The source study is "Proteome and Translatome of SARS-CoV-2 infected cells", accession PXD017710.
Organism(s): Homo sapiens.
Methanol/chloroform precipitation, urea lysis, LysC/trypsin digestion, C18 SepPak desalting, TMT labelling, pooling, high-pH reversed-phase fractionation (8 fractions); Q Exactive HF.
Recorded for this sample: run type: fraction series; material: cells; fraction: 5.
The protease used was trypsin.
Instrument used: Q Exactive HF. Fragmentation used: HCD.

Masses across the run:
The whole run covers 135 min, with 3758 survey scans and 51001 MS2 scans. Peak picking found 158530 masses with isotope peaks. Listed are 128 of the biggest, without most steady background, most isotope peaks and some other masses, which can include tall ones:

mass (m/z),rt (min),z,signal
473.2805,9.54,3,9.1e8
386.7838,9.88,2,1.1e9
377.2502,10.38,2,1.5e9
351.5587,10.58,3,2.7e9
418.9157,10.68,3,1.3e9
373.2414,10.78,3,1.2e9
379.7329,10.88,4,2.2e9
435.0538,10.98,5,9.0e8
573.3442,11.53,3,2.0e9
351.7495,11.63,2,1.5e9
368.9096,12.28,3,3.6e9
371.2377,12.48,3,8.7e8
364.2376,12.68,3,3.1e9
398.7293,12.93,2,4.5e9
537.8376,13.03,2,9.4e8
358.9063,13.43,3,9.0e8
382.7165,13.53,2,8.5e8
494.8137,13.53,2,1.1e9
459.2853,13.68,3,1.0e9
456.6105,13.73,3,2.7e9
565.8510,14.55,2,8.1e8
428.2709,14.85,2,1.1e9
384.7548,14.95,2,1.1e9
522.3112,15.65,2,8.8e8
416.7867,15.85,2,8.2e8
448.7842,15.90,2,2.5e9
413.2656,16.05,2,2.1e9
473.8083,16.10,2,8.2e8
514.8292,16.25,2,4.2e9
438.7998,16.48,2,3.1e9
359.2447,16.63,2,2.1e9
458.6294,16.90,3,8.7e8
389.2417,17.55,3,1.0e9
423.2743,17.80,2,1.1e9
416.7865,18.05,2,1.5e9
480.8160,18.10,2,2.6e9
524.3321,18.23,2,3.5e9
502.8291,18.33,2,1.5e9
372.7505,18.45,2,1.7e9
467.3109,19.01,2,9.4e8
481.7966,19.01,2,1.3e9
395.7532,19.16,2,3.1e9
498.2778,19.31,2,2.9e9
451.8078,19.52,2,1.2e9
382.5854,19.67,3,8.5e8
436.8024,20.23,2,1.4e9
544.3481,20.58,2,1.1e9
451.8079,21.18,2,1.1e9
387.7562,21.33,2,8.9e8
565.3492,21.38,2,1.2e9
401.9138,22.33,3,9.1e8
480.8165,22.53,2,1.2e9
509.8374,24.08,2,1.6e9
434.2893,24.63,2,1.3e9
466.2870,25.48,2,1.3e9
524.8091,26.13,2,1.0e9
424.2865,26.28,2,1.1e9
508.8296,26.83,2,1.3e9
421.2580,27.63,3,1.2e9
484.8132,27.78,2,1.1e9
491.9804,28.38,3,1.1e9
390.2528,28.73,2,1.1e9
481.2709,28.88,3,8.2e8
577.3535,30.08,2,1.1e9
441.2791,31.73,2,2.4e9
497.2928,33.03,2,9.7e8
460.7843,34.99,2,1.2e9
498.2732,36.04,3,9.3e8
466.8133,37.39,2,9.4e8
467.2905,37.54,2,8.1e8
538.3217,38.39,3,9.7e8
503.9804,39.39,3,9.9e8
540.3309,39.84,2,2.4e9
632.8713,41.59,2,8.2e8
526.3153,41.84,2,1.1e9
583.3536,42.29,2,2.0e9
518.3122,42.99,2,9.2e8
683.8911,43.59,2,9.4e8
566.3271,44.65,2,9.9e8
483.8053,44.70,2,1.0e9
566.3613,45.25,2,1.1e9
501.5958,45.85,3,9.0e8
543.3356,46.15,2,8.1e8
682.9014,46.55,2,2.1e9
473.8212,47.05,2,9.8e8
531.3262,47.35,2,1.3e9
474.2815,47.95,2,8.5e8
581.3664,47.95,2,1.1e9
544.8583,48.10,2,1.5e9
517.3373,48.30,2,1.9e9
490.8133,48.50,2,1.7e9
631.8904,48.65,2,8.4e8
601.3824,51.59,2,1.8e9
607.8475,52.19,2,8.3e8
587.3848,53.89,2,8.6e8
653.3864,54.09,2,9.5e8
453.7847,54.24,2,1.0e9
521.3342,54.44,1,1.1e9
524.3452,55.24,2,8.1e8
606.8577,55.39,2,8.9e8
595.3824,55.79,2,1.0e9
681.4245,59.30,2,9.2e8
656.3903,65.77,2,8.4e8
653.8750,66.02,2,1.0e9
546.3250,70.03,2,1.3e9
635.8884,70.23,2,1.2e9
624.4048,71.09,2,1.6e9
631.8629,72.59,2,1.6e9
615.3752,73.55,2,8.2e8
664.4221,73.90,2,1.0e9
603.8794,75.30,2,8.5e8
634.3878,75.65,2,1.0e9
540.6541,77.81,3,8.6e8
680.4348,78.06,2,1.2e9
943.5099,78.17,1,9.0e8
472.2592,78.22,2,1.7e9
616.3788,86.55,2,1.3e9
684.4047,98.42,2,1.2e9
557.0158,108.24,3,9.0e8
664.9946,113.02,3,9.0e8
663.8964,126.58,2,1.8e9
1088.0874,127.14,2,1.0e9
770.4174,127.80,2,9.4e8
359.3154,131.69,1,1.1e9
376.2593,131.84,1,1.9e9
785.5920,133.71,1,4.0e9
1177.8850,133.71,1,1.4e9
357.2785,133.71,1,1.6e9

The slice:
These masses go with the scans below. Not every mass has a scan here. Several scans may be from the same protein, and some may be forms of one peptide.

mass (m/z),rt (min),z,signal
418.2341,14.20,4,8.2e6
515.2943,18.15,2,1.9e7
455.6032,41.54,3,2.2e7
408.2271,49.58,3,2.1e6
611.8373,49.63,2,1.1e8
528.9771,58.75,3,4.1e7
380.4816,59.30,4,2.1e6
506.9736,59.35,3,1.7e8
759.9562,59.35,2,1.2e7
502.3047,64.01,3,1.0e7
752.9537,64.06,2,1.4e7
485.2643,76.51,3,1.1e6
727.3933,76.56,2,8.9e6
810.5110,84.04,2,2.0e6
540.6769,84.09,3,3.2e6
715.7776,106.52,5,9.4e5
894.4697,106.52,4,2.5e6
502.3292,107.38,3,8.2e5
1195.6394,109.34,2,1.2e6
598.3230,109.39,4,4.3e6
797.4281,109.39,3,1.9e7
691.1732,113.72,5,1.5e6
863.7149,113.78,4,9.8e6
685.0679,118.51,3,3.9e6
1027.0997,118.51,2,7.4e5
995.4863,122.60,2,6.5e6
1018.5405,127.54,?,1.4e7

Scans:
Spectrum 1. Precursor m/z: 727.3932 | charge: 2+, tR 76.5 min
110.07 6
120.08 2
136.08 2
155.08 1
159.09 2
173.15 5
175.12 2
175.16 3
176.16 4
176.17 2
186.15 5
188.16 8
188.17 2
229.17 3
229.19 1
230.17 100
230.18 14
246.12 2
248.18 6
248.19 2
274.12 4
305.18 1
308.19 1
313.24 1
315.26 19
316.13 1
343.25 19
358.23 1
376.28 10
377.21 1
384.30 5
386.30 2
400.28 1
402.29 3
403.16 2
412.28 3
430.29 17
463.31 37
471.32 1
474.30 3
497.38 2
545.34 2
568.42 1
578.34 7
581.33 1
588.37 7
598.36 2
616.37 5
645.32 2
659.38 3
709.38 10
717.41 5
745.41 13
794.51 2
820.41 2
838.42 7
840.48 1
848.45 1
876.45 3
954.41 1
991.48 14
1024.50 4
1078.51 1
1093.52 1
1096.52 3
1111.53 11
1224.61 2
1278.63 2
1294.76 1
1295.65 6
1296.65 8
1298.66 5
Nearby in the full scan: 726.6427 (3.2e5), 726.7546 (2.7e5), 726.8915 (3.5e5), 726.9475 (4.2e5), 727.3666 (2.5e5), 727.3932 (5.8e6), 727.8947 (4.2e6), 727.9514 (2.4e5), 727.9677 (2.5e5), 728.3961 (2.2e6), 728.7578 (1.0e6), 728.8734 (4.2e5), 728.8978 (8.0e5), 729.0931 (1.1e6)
Interpretation: [+229.1629]-ISWEMDSK[+229.1629]
Probability correct: 99%
Source protein: Phytanoyl-CoA hydroxylase-interacting protein-like (PHYHIPL, Q96FC7)
Assignments: 159.09 [imm W], 230.17 [tag ion], 246.12 [int(SW-CO)], 274.12 [int(SW)], 315.26 [a1], 316.13 [int(WE)], 343.25 [b1], 376.28 [y1], 402.29 [a2], 403.16 [int(SWE)], 412.28 [b2-H2O], 430.29 [b2], 463.31 [y2], 578.34 [y3], 588.37 [a3], 598.36 [b3-H2O], 616.37 [b3], 709.38 [y4], 717.41 [a4], 745.41 [b4], 820.41 [y5-H2O], 838.42 [y5], 848.45 [a5], 876.45 [b5], 991.48 [b6], 1024.50 [y6], 1078.51 [b7], 1093.52 [y7-H2O], 1111.53 [y7]

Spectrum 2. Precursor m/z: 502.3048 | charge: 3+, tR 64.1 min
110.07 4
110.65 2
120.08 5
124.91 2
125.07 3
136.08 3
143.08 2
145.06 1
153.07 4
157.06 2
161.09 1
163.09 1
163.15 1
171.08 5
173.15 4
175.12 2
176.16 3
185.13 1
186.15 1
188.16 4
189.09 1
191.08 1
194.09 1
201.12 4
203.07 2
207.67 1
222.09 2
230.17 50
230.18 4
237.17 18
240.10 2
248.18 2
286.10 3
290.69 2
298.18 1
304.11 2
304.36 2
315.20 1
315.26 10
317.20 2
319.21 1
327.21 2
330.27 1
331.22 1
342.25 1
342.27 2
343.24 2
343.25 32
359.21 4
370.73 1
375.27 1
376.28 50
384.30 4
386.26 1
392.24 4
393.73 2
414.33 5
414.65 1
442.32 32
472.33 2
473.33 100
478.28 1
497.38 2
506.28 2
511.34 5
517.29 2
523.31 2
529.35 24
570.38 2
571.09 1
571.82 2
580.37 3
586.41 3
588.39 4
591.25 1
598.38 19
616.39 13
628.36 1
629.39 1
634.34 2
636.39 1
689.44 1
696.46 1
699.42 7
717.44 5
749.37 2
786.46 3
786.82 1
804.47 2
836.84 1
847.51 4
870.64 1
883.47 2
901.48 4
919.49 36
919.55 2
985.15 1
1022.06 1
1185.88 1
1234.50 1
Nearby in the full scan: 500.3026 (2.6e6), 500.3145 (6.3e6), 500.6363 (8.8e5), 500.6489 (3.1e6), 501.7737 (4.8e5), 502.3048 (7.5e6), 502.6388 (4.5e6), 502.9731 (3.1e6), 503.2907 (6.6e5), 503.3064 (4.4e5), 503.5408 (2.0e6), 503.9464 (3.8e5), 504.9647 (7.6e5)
Interpretation: [+229.1629]-LVSSTSDLPK[+229.1629]
Probability correct: 99%
Source protein: Hydroxymethylglutaryl-CoA synthase, mitochondrial (HMGCS2, P54868)
Assignments: 161.09 [int(ST-CO)], 171.08 [int(ST-H2O)], 189.09 [int(ST)], 203.07 [int(SD)], 230.17 [tag ion], 237.17 [y2(2+)], 286.10 [int(TSD-H2O)], 304.11 [int(TSD)], 315.26 [a1], 343.25 [b1], 376.28 [y1], 414.33 [a2], 442.32 [b2], 473.33 [y2], 511.34 [b3-H2O], 529.35 [b3], 586.41 [y3], 588.39 [a4], 598.38 [b4-H2O], 616.39 [b4], 689.44 [a5], 699.42 [b5-H2O], 717.44 [b5], 786.46 [b6-H2O], 804.47 [b6], 901.48 [b7-H2O], 919.49 [b7]

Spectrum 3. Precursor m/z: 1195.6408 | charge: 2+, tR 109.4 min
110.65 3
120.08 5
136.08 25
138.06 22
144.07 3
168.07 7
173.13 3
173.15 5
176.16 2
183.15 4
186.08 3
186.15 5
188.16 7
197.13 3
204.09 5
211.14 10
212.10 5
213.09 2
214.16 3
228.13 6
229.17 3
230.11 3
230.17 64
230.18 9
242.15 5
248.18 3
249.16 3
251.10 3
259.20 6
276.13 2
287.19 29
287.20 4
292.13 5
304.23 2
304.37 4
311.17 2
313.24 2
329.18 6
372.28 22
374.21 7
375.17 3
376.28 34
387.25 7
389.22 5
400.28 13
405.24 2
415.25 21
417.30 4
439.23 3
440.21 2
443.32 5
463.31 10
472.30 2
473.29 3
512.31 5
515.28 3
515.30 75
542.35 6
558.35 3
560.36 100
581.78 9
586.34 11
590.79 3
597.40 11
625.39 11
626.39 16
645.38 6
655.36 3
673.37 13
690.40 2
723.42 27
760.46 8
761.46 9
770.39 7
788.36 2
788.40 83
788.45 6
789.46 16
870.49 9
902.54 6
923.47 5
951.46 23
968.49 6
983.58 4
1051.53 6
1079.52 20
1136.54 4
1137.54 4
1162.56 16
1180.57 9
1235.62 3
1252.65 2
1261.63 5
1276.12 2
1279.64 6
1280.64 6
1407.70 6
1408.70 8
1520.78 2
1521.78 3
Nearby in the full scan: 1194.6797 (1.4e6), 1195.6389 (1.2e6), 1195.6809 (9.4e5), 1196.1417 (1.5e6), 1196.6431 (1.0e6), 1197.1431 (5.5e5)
Interpretation: [+229.1629]-GIDASDYQTVQIFYPSK[+229.1629]
Probability correct: 99%
Source protein: Prolyl endopeptidase (PREP, P48147)
Assignments: 120.08 [imm F], 136.08 [imm Y], 212.10 [int(QT-H2O)], 214.16 [int(QI-CO)], 228.13 [int(VQ)], 230.11 [int(QT)], 230.17 [tag ion], 242.15 [int(QI)], 259.20 [a1], 287.19 [b1], 292.13 [int(YQ)], 311.17 [int(QTV-H2O)], 329.18 [int(QTV)], 372.28 [a2], 376.28 [y1], 389.22 [int(QIF)], 400.28 [b2], 463.31 [y2], 515.30 [b3], 542.35 [y3-H2O], 558.35 [a4], 560.36 [y3], 586.34 [b4], 645.38 [a5], 655.36 [b5-H2O], 673.37 [b5], 723.42 [y4], 770.39 [b6-H2O], 788.40 [b6], 870.49 [y5], 923.47 [a7], 951.46 [b7], 983.58 [y6], 1051.53 [a8], 1079.52 [b8], 1162.56 [b9-H2O], 1180.57 [b9], 1261.63 [b10-H2O], 1279.64 [b10], 1280.64 [b10 isotope], 1407.70 [b11], 1408.70 [b11 isotope], 1520.78 [b12], 1521.78 [b12 isotope]

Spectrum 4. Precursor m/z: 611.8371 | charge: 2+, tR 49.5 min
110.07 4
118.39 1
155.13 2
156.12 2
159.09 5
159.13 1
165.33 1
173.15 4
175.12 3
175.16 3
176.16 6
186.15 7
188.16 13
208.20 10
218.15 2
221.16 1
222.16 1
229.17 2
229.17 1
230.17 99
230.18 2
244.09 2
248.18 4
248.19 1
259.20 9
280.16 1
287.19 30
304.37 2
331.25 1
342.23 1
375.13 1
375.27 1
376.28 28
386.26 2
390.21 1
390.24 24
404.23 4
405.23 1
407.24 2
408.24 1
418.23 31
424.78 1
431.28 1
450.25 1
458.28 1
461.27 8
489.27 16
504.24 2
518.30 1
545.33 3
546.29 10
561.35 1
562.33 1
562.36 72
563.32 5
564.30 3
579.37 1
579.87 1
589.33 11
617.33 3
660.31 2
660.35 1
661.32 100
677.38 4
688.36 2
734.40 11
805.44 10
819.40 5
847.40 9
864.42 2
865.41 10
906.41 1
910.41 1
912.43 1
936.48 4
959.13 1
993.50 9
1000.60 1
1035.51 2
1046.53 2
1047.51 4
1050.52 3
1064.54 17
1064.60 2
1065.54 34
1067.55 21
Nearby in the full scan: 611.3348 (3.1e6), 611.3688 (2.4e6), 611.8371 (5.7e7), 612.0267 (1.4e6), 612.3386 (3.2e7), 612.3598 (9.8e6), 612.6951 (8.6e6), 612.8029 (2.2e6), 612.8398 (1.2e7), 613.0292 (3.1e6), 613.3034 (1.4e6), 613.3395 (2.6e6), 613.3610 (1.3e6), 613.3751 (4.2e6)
Interpretation: [+229.1629]-GMAGDWK[+229.1629]
Probability correct: 99%
Source protein: Sulfotransferase 1A3 (SULT1A3, P0DMM9) (or a close relative)
Assignments: 159.09 [imm W], 230.17 [tag ion], 244.09 [int(AGD)], 259.20 [a1], 287.19 [b1], 375.13 [int(MAGD)], 376.28 [y1], 390.24 [a2], 418.23 [b2], 461.27 [a3], 489.27 [b3], 518.30 [a4], 545.33 [y2-NH3], 546.29 [b4], 562.36 [y2], 660.35 [y3-NH3], 661.32 [b5], 677.38 [y3], 734.40 [y4], 805.44 [y5], 819.40 [a6], 847.40 [b6], 936.48 [y6]

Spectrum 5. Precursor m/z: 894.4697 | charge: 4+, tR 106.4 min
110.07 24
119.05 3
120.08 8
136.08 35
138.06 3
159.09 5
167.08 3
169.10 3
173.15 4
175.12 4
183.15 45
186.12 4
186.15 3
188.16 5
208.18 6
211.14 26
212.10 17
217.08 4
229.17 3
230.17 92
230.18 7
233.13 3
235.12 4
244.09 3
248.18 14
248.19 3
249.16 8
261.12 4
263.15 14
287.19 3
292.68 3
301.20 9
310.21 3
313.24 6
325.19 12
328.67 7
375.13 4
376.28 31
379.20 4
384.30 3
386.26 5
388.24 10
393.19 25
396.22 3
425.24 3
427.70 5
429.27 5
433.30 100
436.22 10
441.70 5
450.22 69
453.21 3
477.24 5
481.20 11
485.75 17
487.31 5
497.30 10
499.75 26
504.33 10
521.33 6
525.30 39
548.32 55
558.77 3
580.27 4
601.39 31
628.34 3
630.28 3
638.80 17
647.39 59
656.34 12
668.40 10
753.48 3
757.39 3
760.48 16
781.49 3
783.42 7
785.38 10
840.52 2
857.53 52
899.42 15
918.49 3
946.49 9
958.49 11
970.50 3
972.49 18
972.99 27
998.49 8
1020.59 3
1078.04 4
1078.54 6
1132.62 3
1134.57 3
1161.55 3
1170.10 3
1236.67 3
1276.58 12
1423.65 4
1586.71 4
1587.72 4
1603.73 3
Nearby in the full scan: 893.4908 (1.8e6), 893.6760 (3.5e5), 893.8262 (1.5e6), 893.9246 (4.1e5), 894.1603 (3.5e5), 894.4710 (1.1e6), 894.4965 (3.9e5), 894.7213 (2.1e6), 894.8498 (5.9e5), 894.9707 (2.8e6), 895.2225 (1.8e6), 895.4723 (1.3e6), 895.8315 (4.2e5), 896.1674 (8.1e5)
Interpretation: [+229.1629]-GTHMENVYDFYK[+229.1629]PNLASEYPIVDGK[+229.1629]
Probability correct: 99%
Source protein: Hydroxymethylglutaryl-CoA synthase, mitochondrial (HMGCS2, P54868)
Assignments: 110.07 [imm H], 120.08 [imm F], 136.08 [imm Y], 183.15 [int(PI-CO)], 211.14 [int(PI)], 212.10 [int(PN)], 217.08 [int(SE)], 230.17 [tag ion], 233.13 [int(YP-CO)], 244.09 [int(EN)], 261.12 [int(YP)], 263.15 [b3(2+)], 287.19 [b1], 310.21 [int(PIV)], 325.19 [int(PNL)], 328.67 [b4(2+)], 375.13 [int(MEN)], 376.28 [y1], 388.24 [b2], 393.19 [b5(2+)], 396.22 [int(PNLA)], 425.24 [int(PIVD)], 429.27 [y6(2+)], 433.30 [y2], 441.70 [b6-NH3(2+)], 450.22 [b6(2+)], 497.30 [a3], 499.75 [b7(2+)], 521.33 [int(YK[+229.1629])], 525.30 [b3], 548.32 [y3], 628.34 [a4], 630.28 [b9-NH3(2+)], 638.80 [b9(2+)], 647.39 [y4], 656.34 [b4], 668.40 [int(FYK[+229.1629])], 757.39 [a5], 760.48 [y5], 783.42 [int(DFYK[+229.1629])], 785.38 [b5], 857.53 [y6], 899.42 [b6], 970.50 [a7], 972.49 [b12(2+)], 972.99 [b12(2+) isotope], 998.49 [b7], 1020.59 [y7], 1078.04 [b14(2+)], 1078.54 [b14(2+) isotope], 1134.57 [b15(2+)], 1161.55 [b8], 1170.10 [b16(2+)], 1236.67 [y9], 1276.58 [b9], 1423.65 [b10], 1586.71 [b11], 1587.72 [b11 isotope]

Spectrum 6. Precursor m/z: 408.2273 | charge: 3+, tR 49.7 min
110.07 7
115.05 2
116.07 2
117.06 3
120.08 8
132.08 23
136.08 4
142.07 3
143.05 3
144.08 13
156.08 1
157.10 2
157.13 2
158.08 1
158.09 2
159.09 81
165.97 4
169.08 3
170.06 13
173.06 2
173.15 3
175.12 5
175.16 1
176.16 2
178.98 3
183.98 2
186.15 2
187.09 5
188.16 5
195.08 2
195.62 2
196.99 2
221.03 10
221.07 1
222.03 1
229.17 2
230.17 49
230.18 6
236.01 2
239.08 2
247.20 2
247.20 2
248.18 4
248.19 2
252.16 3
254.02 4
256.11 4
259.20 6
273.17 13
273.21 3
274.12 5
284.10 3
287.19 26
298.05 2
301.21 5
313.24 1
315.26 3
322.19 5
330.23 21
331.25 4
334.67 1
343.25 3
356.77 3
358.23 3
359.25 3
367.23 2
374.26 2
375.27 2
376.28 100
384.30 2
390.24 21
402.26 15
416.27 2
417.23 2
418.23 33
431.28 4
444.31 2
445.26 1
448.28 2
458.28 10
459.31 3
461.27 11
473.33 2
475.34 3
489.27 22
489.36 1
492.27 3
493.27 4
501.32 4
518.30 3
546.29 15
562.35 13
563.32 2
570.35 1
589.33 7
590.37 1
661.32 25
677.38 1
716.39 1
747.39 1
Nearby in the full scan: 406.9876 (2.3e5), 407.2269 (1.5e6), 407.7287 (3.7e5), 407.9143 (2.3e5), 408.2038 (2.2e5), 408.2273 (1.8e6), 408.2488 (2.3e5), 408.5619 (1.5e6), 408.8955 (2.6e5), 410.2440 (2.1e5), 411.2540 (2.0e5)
The same neutral mass as scan 4, at another charge and at about the same time. Shared peaks include scan 4's b1, b2, b3, b4, b5, y1, y2 and y3.
Interpretation: [+229.1629]-GMAGDWK[+229.1629]
Probability correct: 99%
Source protein: Sulfotransferase 1A3 (SULT1A3, P0DMM9) (or a close relative)
Assignments: 159.09 [imm W], 173.06 [int(GD)], 230.17 [tag ion], 259.20 [a1], 273.17 [y2-NH3(2+)], 287.19 [b1], 359.25 [y1-NH3], 376.28 [y1], 390.24 [a2], 418.23 [b2], 461.27 [a3], 489.27 [b3], 518.30 [a4], 546.29 [b4], 562.35 [y2], 661.32 [b5], 677.38 [y3], 716.39 [y4-H2O]

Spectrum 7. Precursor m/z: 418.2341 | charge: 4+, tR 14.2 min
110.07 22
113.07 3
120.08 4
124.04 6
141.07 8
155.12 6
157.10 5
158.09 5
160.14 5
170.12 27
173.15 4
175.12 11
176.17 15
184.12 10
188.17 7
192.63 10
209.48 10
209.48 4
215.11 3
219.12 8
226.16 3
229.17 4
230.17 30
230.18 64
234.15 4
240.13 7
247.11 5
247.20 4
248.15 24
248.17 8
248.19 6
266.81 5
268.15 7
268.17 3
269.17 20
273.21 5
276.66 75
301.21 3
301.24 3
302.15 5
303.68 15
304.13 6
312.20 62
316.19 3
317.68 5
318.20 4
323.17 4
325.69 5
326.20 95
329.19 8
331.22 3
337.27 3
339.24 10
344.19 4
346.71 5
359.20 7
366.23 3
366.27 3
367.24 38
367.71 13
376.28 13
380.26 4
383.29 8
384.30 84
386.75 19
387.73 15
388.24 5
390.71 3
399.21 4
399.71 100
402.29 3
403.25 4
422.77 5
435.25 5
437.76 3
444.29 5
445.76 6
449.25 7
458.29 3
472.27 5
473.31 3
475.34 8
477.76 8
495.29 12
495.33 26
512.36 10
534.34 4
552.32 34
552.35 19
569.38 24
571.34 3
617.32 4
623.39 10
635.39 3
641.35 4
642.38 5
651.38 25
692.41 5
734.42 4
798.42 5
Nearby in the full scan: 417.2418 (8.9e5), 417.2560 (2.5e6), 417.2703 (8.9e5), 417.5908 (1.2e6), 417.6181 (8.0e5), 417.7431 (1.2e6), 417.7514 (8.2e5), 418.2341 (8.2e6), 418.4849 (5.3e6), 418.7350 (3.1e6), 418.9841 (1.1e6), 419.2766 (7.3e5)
Interpretation: unidentified

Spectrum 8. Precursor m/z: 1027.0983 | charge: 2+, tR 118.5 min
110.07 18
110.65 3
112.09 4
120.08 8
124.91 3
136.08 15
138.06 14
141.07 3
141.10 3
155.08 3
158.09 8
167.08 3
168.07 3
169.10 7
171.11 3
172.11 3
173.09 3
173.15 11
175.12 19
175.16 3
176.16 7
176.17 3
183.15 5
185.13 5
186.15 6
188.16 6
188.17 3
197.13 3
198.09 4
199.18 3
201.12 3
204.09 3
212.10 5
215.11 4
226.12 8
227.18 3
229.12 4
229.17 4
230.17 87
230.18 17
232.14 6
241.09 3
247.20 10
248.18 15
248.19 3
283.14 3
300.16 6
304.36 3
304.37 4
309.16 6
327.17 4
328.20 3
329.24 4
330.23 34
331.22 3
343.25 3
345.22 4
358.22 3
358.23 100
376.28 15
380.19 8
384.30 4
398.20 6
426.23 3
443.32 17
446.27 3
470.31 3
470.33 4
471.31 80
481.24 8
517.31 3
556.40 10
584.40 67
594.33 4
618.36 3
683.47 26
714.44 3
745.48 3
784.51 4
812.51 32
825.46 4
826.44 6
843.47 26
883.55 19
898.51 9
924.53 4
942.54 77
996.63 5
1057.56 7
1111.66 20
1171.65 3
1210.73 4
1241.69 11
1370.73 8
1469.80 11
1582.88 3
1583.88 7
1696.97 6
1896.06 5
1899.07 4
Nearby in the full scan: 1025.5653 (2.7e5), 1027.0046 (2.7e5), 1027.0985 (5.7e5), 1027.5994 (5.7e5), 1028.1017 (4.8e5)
Interpretation: [+229.1629]-QLLVEAIDVPAGTATLGR
Probability correct: 99%
Source protein: Integrin beta-4 (ITGB4, P16144)
Assignments: 112.09 [imm R-NH3], 141.10 [int(PA-CO)], 155.08 [int(TA-H2O)], 158.09 [y1-NH3], 169.10 [int(PA)], 171.11 [int(LG)], 173.09 [int(TA)], 175.12 [y1], 185.13 [int(AI)], 197.13 [int(VP)], 199.18 [int(LL-CO)], 201.12 [int(VE-CO)], 215.11 [y2-NH3], 226.12 [int(PAG)], 227.18 [int(LL)], 229.12 [int(VE)], 230.17 [tag ion], 232.14 [y2], 300.16 [int(VEA)], 327.17 [int(PAGT)], 328.20 [y3-NH3], 330.23 [a1], 345.22 [y3], 358.23 [b1], 398.20 [int(PAGTA)], 443.32 [a2], 446.27 [y4], 471.31 [b2], 517.31 [y5], 556.40 [a3], 584.40 [b3], 618.36 [y6], 683.47 [b4], 784.51 [a5], 812.51 [b5], 825.46 [y9-H2O], 826.44 [y9-NH3], 843.47 [y9], 883.55 [b6], 924.53 [y10-H2O], 942.54 [y10], 996.63 [b7], 1057.56 [y11], 1111.66 [b8], 1210.73 [b9], 1241.69 [y13], 1370.73 [y14], 1469.80 [y15], 1582.88 [y16]

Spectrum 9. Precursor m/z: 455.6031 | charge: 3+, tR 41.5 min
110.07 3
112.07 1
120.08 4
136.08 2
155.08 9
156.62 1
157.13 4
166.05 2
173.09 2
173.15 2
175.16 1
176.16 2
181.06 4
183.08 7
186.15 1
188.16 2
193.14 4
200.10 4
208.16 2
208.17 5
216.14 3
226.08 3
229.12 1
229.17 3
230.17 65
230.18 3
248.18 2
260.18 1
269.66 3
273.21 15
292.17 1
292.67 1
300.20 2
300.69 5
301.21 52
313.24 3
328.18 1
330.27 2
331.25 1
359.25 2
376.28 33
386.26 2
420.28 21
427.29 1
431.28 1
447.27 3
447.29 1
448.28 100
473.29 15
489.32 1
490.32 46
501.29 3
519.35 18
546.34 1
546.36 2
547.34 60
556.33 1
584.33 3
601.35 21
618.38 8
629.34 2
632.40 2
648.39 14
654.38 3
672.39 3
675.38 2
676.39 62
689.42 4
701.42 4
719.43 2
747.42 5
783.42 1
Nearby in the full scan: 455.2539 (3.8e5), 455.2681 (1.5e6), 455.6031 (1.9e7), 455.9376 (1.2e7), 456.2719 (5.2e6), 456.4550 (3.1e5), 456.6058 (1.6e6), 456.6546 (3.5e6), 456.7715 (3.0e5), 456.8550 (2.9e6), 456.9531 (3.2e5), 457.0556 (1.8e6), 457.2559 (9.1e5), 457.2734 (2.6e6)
Interpretation: [+229.1629]-AFVEAQNK[+229.1629]
Probability correct: 99%
Source protein: Prolyl endopeptidase (PREP, P48147)
Assignments: 120.08 [imm F], 200.10 [int(AQ)], 229.12 [int(VE)], 230.17 [tag ion], 273.21 [a1], 301.21 [b1], 359.25 [y1-NH3], 376.28 [y1], 420.28 [a2], 448.28 [b2], 473.29 [y2-NH3], 490.32 [y2], 519.35 [a3], 547.34 [b3], 601.35 [y3-NH3], 618.38 [y3], 648.39 [a4], 672.39 [y4-NH3], 676.39 [b4], 689.42 [y4], 719.43 [a5], 747.42 [b5]

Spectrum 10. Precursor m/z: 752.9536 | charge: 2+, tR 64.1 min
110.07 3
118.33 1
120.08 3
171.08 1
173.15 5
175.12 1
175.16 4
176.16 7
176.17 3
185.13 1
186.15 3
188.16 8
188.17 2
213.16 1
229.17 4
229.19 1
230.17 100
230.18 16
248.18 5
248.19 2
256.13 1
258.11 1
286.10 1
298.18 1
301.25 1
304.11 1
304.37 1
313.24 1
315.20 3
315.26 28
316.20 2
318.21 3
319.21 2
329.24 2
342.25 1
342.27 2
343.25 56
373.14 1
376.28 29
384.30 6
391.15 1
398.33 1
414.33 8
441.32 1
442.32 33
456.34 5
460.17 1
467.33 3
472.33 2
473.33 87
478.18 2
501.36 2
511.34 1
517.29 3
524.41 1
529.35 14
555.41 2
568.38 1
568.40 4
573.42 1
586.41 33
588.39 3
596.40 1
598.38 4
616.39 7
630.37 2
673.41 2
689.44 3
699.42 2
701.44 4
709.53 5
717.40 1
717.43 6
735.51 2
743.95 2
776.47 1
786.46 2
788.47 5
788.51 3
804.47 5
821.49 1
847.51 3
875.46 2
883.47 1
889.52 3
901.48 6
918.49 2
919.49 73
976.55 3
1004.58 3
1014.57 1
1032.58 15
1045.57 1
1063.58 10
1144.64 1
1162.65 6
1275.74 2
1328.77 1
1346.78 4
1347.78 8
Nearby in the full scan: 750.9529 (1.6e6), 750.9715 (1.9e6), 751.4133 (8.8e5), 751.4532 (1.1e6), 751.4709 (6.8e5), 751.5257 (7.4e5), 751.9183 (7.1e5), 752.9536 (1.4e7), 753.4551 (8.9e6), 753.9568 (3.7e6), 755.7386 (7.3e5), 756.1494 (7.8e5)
The same neutral mass as scan 2, at another charge and at about the same time. The peaks in common include scan 2's b3, b4, b5, b6, b7, y1, y2 and y3.
Interpretation: [+229.1629]-LVSSTSDLPK[+229.1629]
Probability correct: 99%
Source protein: Hydroxymethylglutaryl-CoA synthase, mitochondrial (HMGCS2, P54868)
Assignments: 230.17 [tag ion], 286.10 [int(TSD-H2O)], 304.11 [int(TSD)], 315.26 [a1], 343.25 [b1], 376.28 [y1], 391.15 [int(STSD)], 414.33 [a2], 442.32 [b2], 473.33 [y2], 501.36 [a3], 511.34 [b3-H2O], 529.35 [b3], 568.40 [y3-H2O], 586.41 [y3], 588.39 [a4], 598.38 [b4-H2O], 616.39 [b4], 689.44 [a5], 699.42 [b5-H2O], 701.44 [y4], 717.43 [b5], 743.95 [precursor-H2O(2+)], 776.47 [a6], 786.46 [b6-H2O], 788.47 [y5], 804.47 [b6], 889.52 [y6], 901.48 [b7-H2O], 919.49 [b7], 976.55 [y7], 1004.58 [a8], 1014.57 [b8-H2O], 1032.58 [b8], 1045.57 [y8-H2O], 1063.58 [y8], 1144.64 [y9-H2O], 1162.65 [y9]

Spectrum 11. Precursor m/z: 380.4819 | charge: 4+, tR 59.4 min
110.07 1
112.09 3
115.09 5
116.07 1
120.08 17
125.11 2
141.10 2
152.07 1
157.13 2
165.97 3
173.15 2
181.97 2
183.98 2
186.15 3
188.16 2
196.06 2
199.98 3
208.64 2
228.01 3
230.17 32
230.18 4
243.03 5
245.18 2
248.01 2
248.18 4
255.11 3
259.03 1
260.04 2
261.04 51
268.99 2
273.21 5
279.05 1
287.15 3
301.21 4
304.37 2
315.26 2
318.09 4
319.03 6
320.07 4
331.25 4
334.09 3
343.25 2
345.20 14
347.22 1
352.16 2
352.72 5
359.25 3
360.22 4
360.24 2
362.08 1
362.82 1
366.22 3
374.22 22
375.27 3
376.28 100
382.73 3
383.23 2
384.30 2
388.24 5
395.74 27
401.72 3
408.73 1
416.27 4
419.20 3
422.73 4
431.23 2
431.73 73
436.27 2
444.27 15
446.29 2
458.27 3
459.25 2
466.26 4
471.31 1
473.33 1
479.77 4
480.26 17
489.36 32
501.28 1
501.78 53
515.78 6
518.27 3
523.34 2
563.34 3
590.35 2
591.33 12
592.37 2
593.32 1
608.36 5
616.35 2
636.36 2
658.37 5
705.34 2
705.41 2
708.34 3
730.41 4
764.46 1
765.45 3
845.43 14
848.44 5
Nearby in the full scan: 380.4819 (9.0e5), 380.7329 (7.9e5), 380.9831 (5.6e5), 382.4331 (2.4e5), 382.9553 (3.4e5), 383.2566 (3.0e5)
Interpretation: [+229.1629]-DVFRDPALK[+229.1629]
Probability correct: 99%
Source protein: Large ribosomal subunit protein eL27 (RPL27, P61353)
Assignments: 112.09 [imm R-NH3], 120.08 [imm F], 230.17 [tag ion], 245.18 [y2(2+)], 345.20 [b1], 359.25 [y1-NH3], 374.22 [b4(2+)], 376.28 [y1], 416.27 [a2], 419.20 [int(FRD)], 422.73 [b5-H2O(2+)], 431.73 [b5(2+)], 444.27 [b2], 480.26 [b6(2+)], 489.36 [y2], 515.78 [b7(2+)], 518.27 [int(VFRD)], 563.34 [a3], 591.33 [b3], 730.41 [b4-NH3], 845.43 [b5-NH3]

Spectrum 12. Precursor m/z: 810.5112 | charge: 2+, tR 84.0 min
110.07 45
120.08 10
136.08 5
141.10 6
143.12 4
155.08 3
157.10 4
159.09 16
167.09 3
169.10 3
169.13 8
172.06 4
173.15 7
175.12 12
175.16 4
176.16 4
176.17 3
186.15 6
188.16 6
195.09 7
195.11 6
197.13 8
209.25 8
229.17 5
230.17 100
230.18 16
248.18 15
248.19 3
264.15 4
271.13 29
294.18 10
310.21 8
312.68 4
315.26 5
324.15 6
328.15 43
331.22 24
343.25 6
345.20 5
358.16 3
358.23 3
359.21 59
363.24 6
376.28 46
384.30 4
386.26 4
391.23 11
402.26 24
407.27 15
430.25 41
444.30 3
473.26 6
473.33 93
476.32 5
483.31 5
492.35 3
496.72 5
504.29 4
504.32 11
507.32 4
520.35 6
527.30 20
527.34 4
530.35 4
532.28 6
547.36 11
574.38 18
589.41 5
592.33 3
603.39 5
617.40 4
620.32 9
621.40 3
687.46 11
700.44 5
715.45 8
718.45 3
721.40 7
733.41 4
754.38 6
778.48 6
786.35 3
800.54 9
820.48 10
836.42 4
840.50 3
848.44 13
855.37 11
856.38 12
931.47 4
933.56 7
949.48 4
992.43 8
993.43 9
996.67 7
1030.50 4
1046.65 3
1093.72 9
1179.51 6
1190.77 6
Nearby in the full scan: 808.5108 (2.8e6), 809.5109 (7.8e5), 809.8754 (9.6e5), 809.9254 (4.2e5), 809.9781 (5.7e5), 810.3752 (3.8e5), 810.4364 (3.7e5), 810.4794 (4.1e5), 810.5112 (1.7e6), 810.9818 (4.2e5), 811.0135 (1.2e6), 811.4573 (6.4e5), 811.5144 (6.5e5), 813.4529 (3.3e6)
Interpretation: [+229.1629]-EAPPPVLLTPK[+229.1629]
Probability correct: 99%
Source protein: Protein PRRC2A (PRRC2A, P48634)
Assignments: 230.17 [tag ion], 294.18 [int(PPV)], 310.21 [int(PVL)], 331.22 [a1], 359.21 [b1], 376.28 [y1], 391.23 [int(PPPV)], 402.26 [a2], 407.27 [int(PPVL)], 430.25 [b2], 473.33 [y2], 504.32 [int(PPPVL)], 520.35 [int(PPVLL)], 527.30 [b3], 547.36 [y8(2+)], 574.38 [y3], 617.40 [int(PPPVLL)], 621.40 [int(PPVLLT)], 687.46 [y4], 800.54 [y5], 820.48 [b6], 933.56 [b7], 996.67 [y7], 1046.65 [b8], 1093.72 [y8], 1190.77 [y9]

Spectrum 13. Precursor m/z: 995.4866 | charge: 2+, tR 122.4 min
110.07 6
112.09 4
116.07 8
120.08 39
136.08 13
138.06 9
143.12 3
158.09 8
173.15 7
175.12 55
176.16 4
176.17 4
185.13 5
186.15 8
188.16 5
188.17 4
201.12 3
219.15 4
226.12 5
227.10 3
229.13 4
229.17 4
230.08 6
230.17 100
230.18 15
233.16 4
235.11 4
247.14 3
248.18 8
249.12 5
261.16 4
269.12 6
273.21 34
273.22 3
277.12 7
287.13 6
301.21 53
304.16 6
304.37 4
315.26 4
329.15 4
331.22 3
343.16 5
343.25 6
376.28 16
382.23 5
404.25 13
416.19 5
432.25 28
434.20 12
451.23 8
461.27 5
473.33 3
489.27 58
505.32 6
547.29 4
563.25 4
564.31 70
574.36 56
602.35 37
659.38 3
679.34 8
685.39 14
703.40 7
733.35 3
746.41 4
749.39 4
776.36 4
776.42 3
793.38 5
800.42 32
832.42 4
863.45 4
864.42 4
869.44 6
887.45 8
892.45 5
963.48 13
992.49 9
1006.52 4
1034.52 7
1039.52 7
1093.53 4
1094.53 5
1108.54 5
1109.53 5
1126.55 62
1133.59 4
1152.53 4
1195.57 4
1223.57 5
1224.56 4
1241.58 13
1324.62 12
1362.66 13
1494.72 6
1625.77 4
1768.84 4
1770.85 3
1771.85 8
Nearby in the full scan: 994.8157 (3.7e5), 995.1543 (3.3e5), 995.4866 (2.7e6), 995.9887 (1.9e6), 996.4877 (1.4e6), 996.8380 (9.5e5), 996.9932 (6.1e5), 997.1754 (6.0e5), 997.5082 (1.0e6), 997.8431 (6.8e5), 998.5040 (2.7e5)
Interpretation: no peptide assigned

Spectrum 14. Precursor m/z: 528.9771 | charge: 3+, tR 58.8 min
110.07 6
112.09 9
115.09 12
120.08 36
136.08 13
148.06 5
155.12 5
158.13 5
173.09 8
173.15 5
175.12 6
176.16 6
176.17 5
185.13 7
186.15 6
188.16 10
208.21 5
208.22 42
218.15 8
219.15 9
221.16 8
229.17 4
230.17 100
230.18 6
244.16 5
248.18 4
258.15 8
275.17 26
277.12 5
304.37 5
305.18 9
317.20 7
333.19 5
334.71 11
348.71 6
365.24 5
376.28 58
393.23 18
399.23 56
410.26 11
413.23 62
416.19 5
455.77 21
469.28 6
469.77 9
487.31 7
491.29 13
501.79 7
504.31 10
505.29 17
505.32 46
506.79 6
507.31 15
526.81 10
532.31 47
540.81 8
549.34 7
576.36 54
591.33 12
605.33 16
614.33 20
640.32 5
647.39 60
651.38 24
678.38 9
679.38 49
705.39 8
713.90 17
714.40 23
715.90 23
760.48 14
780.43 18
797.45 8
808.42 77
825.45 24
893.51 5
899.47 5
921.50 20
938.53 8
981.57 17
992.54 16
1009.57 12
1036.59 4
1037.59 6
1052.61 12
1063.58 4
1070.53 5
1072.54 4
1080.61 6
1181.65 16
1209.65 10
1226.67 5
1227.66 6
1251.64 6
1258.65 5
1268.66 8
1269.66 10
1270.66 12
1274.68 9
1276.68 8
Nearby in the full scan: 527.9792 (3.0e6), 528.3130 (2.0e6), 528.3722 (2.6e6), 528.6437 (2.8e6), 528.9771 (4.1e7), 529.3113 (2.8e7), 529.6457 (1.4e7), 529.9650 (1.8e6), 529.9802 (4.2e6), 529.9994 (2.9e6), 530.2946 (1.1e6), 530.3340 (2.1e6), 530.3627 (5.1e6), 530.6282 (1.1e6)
Interpretation: [+229.1629]-YRFEIAAEK[+229.1629]
Probability correct: 99%
Source protein: Phytanoyl-CoA hydroxylase-interacting protein-like (PHYHIPL, Q96FC7)
Assignments: 112.09 [imm R-NH3], 120.08 [imm F], 136.08 [imm Y], 185.13 [int(IA)], 230.17 [tag ion], 244.16 [y2-H2O(2+)], 275.17 [b2(2+)], 277.12 [int(FE)], 348.71 [b3(2+)], 365.24 [a1], 376.28 [y1], 393.23 [b1], 413.23 [b4(2+)], 469.77 [b5(2+)], 487.31 [y2-H2O], 505.29 [b6(2+)], 505.32 [y2], 532.31 [b2-NH3], 540.81 [b7(2+)], 549.34 [b2], 576.36 [y3], 605.33 [b8(2+)], 647.39 [y4], 679.38 [b3-NH3], 760.48 [y5], 797.45 [a4], 808.42 [b4-NH3], 825.45 [b4], 921.50 [b5-NH3], 938.53 [b5], 981.57 [a6], 992.54 [b6-NH3], 1009.57 [b6], 1036.59 [y7], 1037.59 [y7 isotope], 1052.61 [a7], 1063.58 [b7-NH3], 1080.61 [b7], 1181.65 [a8], 1209.65 [b8]

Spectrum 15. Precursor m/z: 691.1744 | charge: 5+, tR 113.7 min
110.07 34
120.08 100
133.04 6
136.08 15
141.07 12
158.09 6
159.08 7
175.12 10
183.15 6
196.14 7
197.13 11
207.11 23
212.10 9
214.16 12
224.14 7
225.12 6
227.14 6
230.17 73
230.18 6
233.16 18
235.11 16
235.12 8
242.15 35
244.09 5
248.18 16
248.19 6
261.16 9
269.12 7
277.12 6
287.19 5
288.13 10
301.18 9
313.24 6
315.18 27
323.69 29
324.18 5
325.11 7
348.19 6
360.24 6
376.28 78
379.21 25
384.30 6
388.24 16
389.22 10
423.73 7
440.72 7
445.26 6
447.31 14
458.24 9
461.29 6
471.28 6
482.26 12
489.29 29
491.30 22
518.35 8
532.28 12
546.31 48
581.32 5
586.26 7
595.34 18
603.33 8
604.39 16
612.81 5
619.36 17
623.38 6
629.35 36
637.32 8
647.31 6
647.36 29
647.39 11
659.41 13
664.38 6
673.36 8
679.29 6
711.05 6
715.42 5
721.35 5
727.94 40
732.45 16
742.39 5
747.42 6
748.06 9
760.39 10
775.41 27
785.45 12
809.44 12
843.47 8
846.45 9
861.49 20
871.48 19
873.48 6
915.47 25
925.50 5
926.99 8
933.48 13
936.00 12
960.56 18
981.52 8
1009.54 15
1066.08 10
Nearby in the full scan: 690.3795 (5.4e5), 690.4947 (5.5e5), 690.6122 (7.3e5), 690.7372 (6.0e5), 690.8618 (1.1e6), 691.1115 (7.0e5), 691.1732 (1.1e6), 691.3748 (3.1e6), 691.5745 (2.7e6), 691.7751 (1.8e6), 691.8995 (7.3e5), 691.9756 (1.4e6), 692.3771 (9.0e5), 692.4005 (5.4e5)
Interpretation: [+229.1629]-GTTGTQASFLQLFEGDDHK[+229.1629]VEQLDK[+229.1629]
Probability correct: 99%
Source protein: Adenylosuccinate lyase (ADSL, P30566)
Assignments: 110.07 [imm H], 120.08 [imm F], 141.07 [int(TG-H2O)], 159.08 [int(TG)], 207.11 [int(SF-CO)], 214.16 [int(LQ-CO)], 230.17 [tag ion], 233.16 [int(FL-CO)], 235.11 [int(SF)], 242.15 [int(LQ)], 261.16 [int(FL)], 277.12 [int(FE)], 287.19 [b1], 348.19 [int(SFL)], 360.24 [a2], 376.28 [y1], 388.24 [b2], 389.22 [int(FLQ)], 461.29 [a3], 471.28 [b3-H2O], 489.29 [b3], 491.30 [y2], 546.31 [b4], 581.32 [y11(3+)], 604.39 [y3], 619.36 [a5], 629.35 [b5-H2O], 647.36 [b5], 659.41 [y7(2+)], 673.36 [y13(3+)], 711.05 [y14(3+)], 715.42 [y4-NH3], 727.94 [y8(2+)], 732.45 [y4], 747.42 [a6], 775.41 [b6], 785.45 [y9(2+)], 843.47 [y5-H2O], 846.45 [b7], 861.49 [y5], 871.48 [y11(2+)], 915.47 [b8-H2O], 926.99 [y12-H2O(2+)], 933.48 [b8], 936.00 [y12(2+)], 960.56 [y6], 1009.54 [y13(2+)], 1066.08 [y14(2+)]

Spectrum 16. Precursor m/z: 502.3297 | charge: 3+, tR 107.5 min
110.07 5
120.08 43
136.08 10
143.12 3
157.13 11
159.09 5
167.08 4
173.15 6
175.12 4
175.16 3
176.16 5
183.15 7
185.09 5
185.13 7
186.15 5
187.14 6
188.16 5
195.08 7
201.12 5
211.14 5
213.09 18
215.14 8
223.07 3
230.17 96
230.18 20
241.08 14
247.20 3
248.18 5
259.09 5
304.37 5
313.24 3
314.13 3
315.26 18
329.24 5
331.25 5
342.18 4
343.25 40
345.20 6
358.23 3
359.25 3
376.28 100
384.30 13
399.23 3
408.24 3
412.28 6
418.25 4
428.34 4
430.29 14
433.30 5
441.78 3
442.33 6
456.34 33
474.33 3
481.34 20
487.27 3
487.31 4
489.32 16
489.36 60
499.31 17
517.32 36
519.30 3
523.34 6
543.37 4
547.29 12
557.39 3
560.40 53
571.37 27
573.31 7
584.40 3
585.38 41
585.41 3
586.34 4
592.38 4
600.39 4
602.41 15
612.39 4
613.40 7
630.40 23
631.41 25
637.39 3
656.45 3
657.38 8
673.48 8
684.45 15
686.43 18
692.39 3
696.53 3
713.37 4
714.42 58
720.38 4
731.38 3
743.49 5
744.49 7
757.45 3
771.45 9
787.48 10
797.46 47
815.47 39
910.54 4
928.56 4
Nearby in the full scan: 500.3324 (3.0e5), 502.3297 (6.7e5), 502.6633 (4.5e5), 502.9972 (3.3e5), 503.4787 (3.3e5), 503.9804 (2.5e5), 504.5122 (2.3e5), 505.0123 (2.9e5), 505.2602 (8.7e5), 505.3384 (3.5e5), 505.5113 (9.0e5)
Interpretation: unassigned

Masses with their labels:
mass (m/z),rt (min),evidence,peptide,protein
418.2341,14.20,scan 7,unknown,-
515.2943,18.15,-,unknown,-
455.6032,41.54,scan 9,[+229.1629]-AFVEAQNK[+229.1629],PREP
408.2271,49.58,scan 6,[+229.1629]-GMAGDWK[+229.1629],SULT1A3 (or a close relative)
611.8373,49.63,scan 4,[+229.1629]-GMAGDWK[+229.1629],SULT1A3 (or a close relative)
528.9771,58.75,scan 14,[+229.1629]-YRFEIAAEK[+229.1629],PHYHIPL
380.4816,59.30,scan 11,[+229.1629]-DVFRDPALK[+229.1629],RPL27
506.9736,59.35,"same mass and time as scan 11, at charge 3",[+229.1629]-DVFRDPALK[+229.1629],RPL27
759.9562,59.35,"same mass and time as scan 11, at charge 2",[+229.1629]-DVFRDPALK[+229.1629],RPL27
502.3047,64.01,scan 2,[+229.1629]-LVSSTSDLPK[+229.1629],HMGCS2
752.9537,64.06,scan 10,[+229.1629]-LVSSTSDLPK[+229.1629],HMGCS2
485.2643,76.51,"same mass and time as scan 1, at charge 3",[+229.1629]-ISWEMDSK[+229.1629],PHYHIPL
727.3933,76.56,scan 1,[+229.1629]-ISWEMDSK[+229.1629],PHYHIPL
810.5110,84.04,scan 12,[+229.1629]-EAPPPVLLTPK[+229.1629],PRRC2A
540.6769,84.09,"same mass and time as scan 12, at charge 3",[+229.1629]-EAPPPVLLTPK[+229.1629],PRRC2A
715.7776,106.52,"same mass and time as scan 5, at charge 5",[+229.1629]-GTHMENVYDFYK[+229.1629]PNLASEYPIVDGK[+229.1629],HMGCS2
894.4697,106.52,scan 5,[+229.1629]-GTHMENVYDFYK[+229.1629]PNLASEYPIVDGK[+229.1629],HMGCS2
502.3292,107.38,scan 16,unknown,-
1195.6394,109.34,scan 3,[+229.1629]-GIDASDYQTVQIFYPSK[+229.1629],PREP
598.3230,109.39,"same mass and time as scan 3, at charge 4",[+229.1629]-GIDASDYQTVQIFYPSK[+229.1629],PREP
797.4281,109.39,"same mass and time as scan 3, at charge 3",[+229.1629]-GIDASDYQTVQIFYPSK[+229.1629],PREP
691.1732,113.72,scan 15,[+229.1629]-GTTGTQASFLQLFEGDDHK[+229.1629]VEQLDK[+229.1629],ADSL
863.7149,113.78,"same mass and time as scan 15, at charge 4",[+229.1629]-GTTGTQASFLQLFEGDDHK[+229.1629]VEQLDK[+229.1629],ADSL
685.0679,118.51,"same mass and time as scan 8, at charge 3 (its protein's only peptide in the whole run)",[+229.1629]-QLLVEAIDVPAGTATLGR,ITGB4 (rests on one peptide)
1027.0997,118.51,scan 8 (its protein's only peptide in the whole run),[+229.1629]-QLLVEAIDVPAGTATLGR,ITGB4 (rests on one peptide)
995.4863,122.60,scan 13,unknown,-
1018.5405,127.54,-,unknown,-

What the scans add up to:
- Scans 1 and 14: 2 peptides of Phytanoyl-CoA hydroxylase-interacting protein-like (PHYHIPL, Q96FC7). These scans cover residues 68-75 and 250-258 of its 376 residues.
- Scans 2, 5 and 10: 2 peptides of Hydroxymethylglutaryl-CoA synthase, mitochondrial (HMGCS2, P54868). These scans cover residues 232-256 and 438-447 of its 508 residues.
- Scans 3 and 9: 2 peptides of Prolyl endopeptidase (PREP, P48147). These scans cover residues 41-48 and 429-445 of its 710 residues.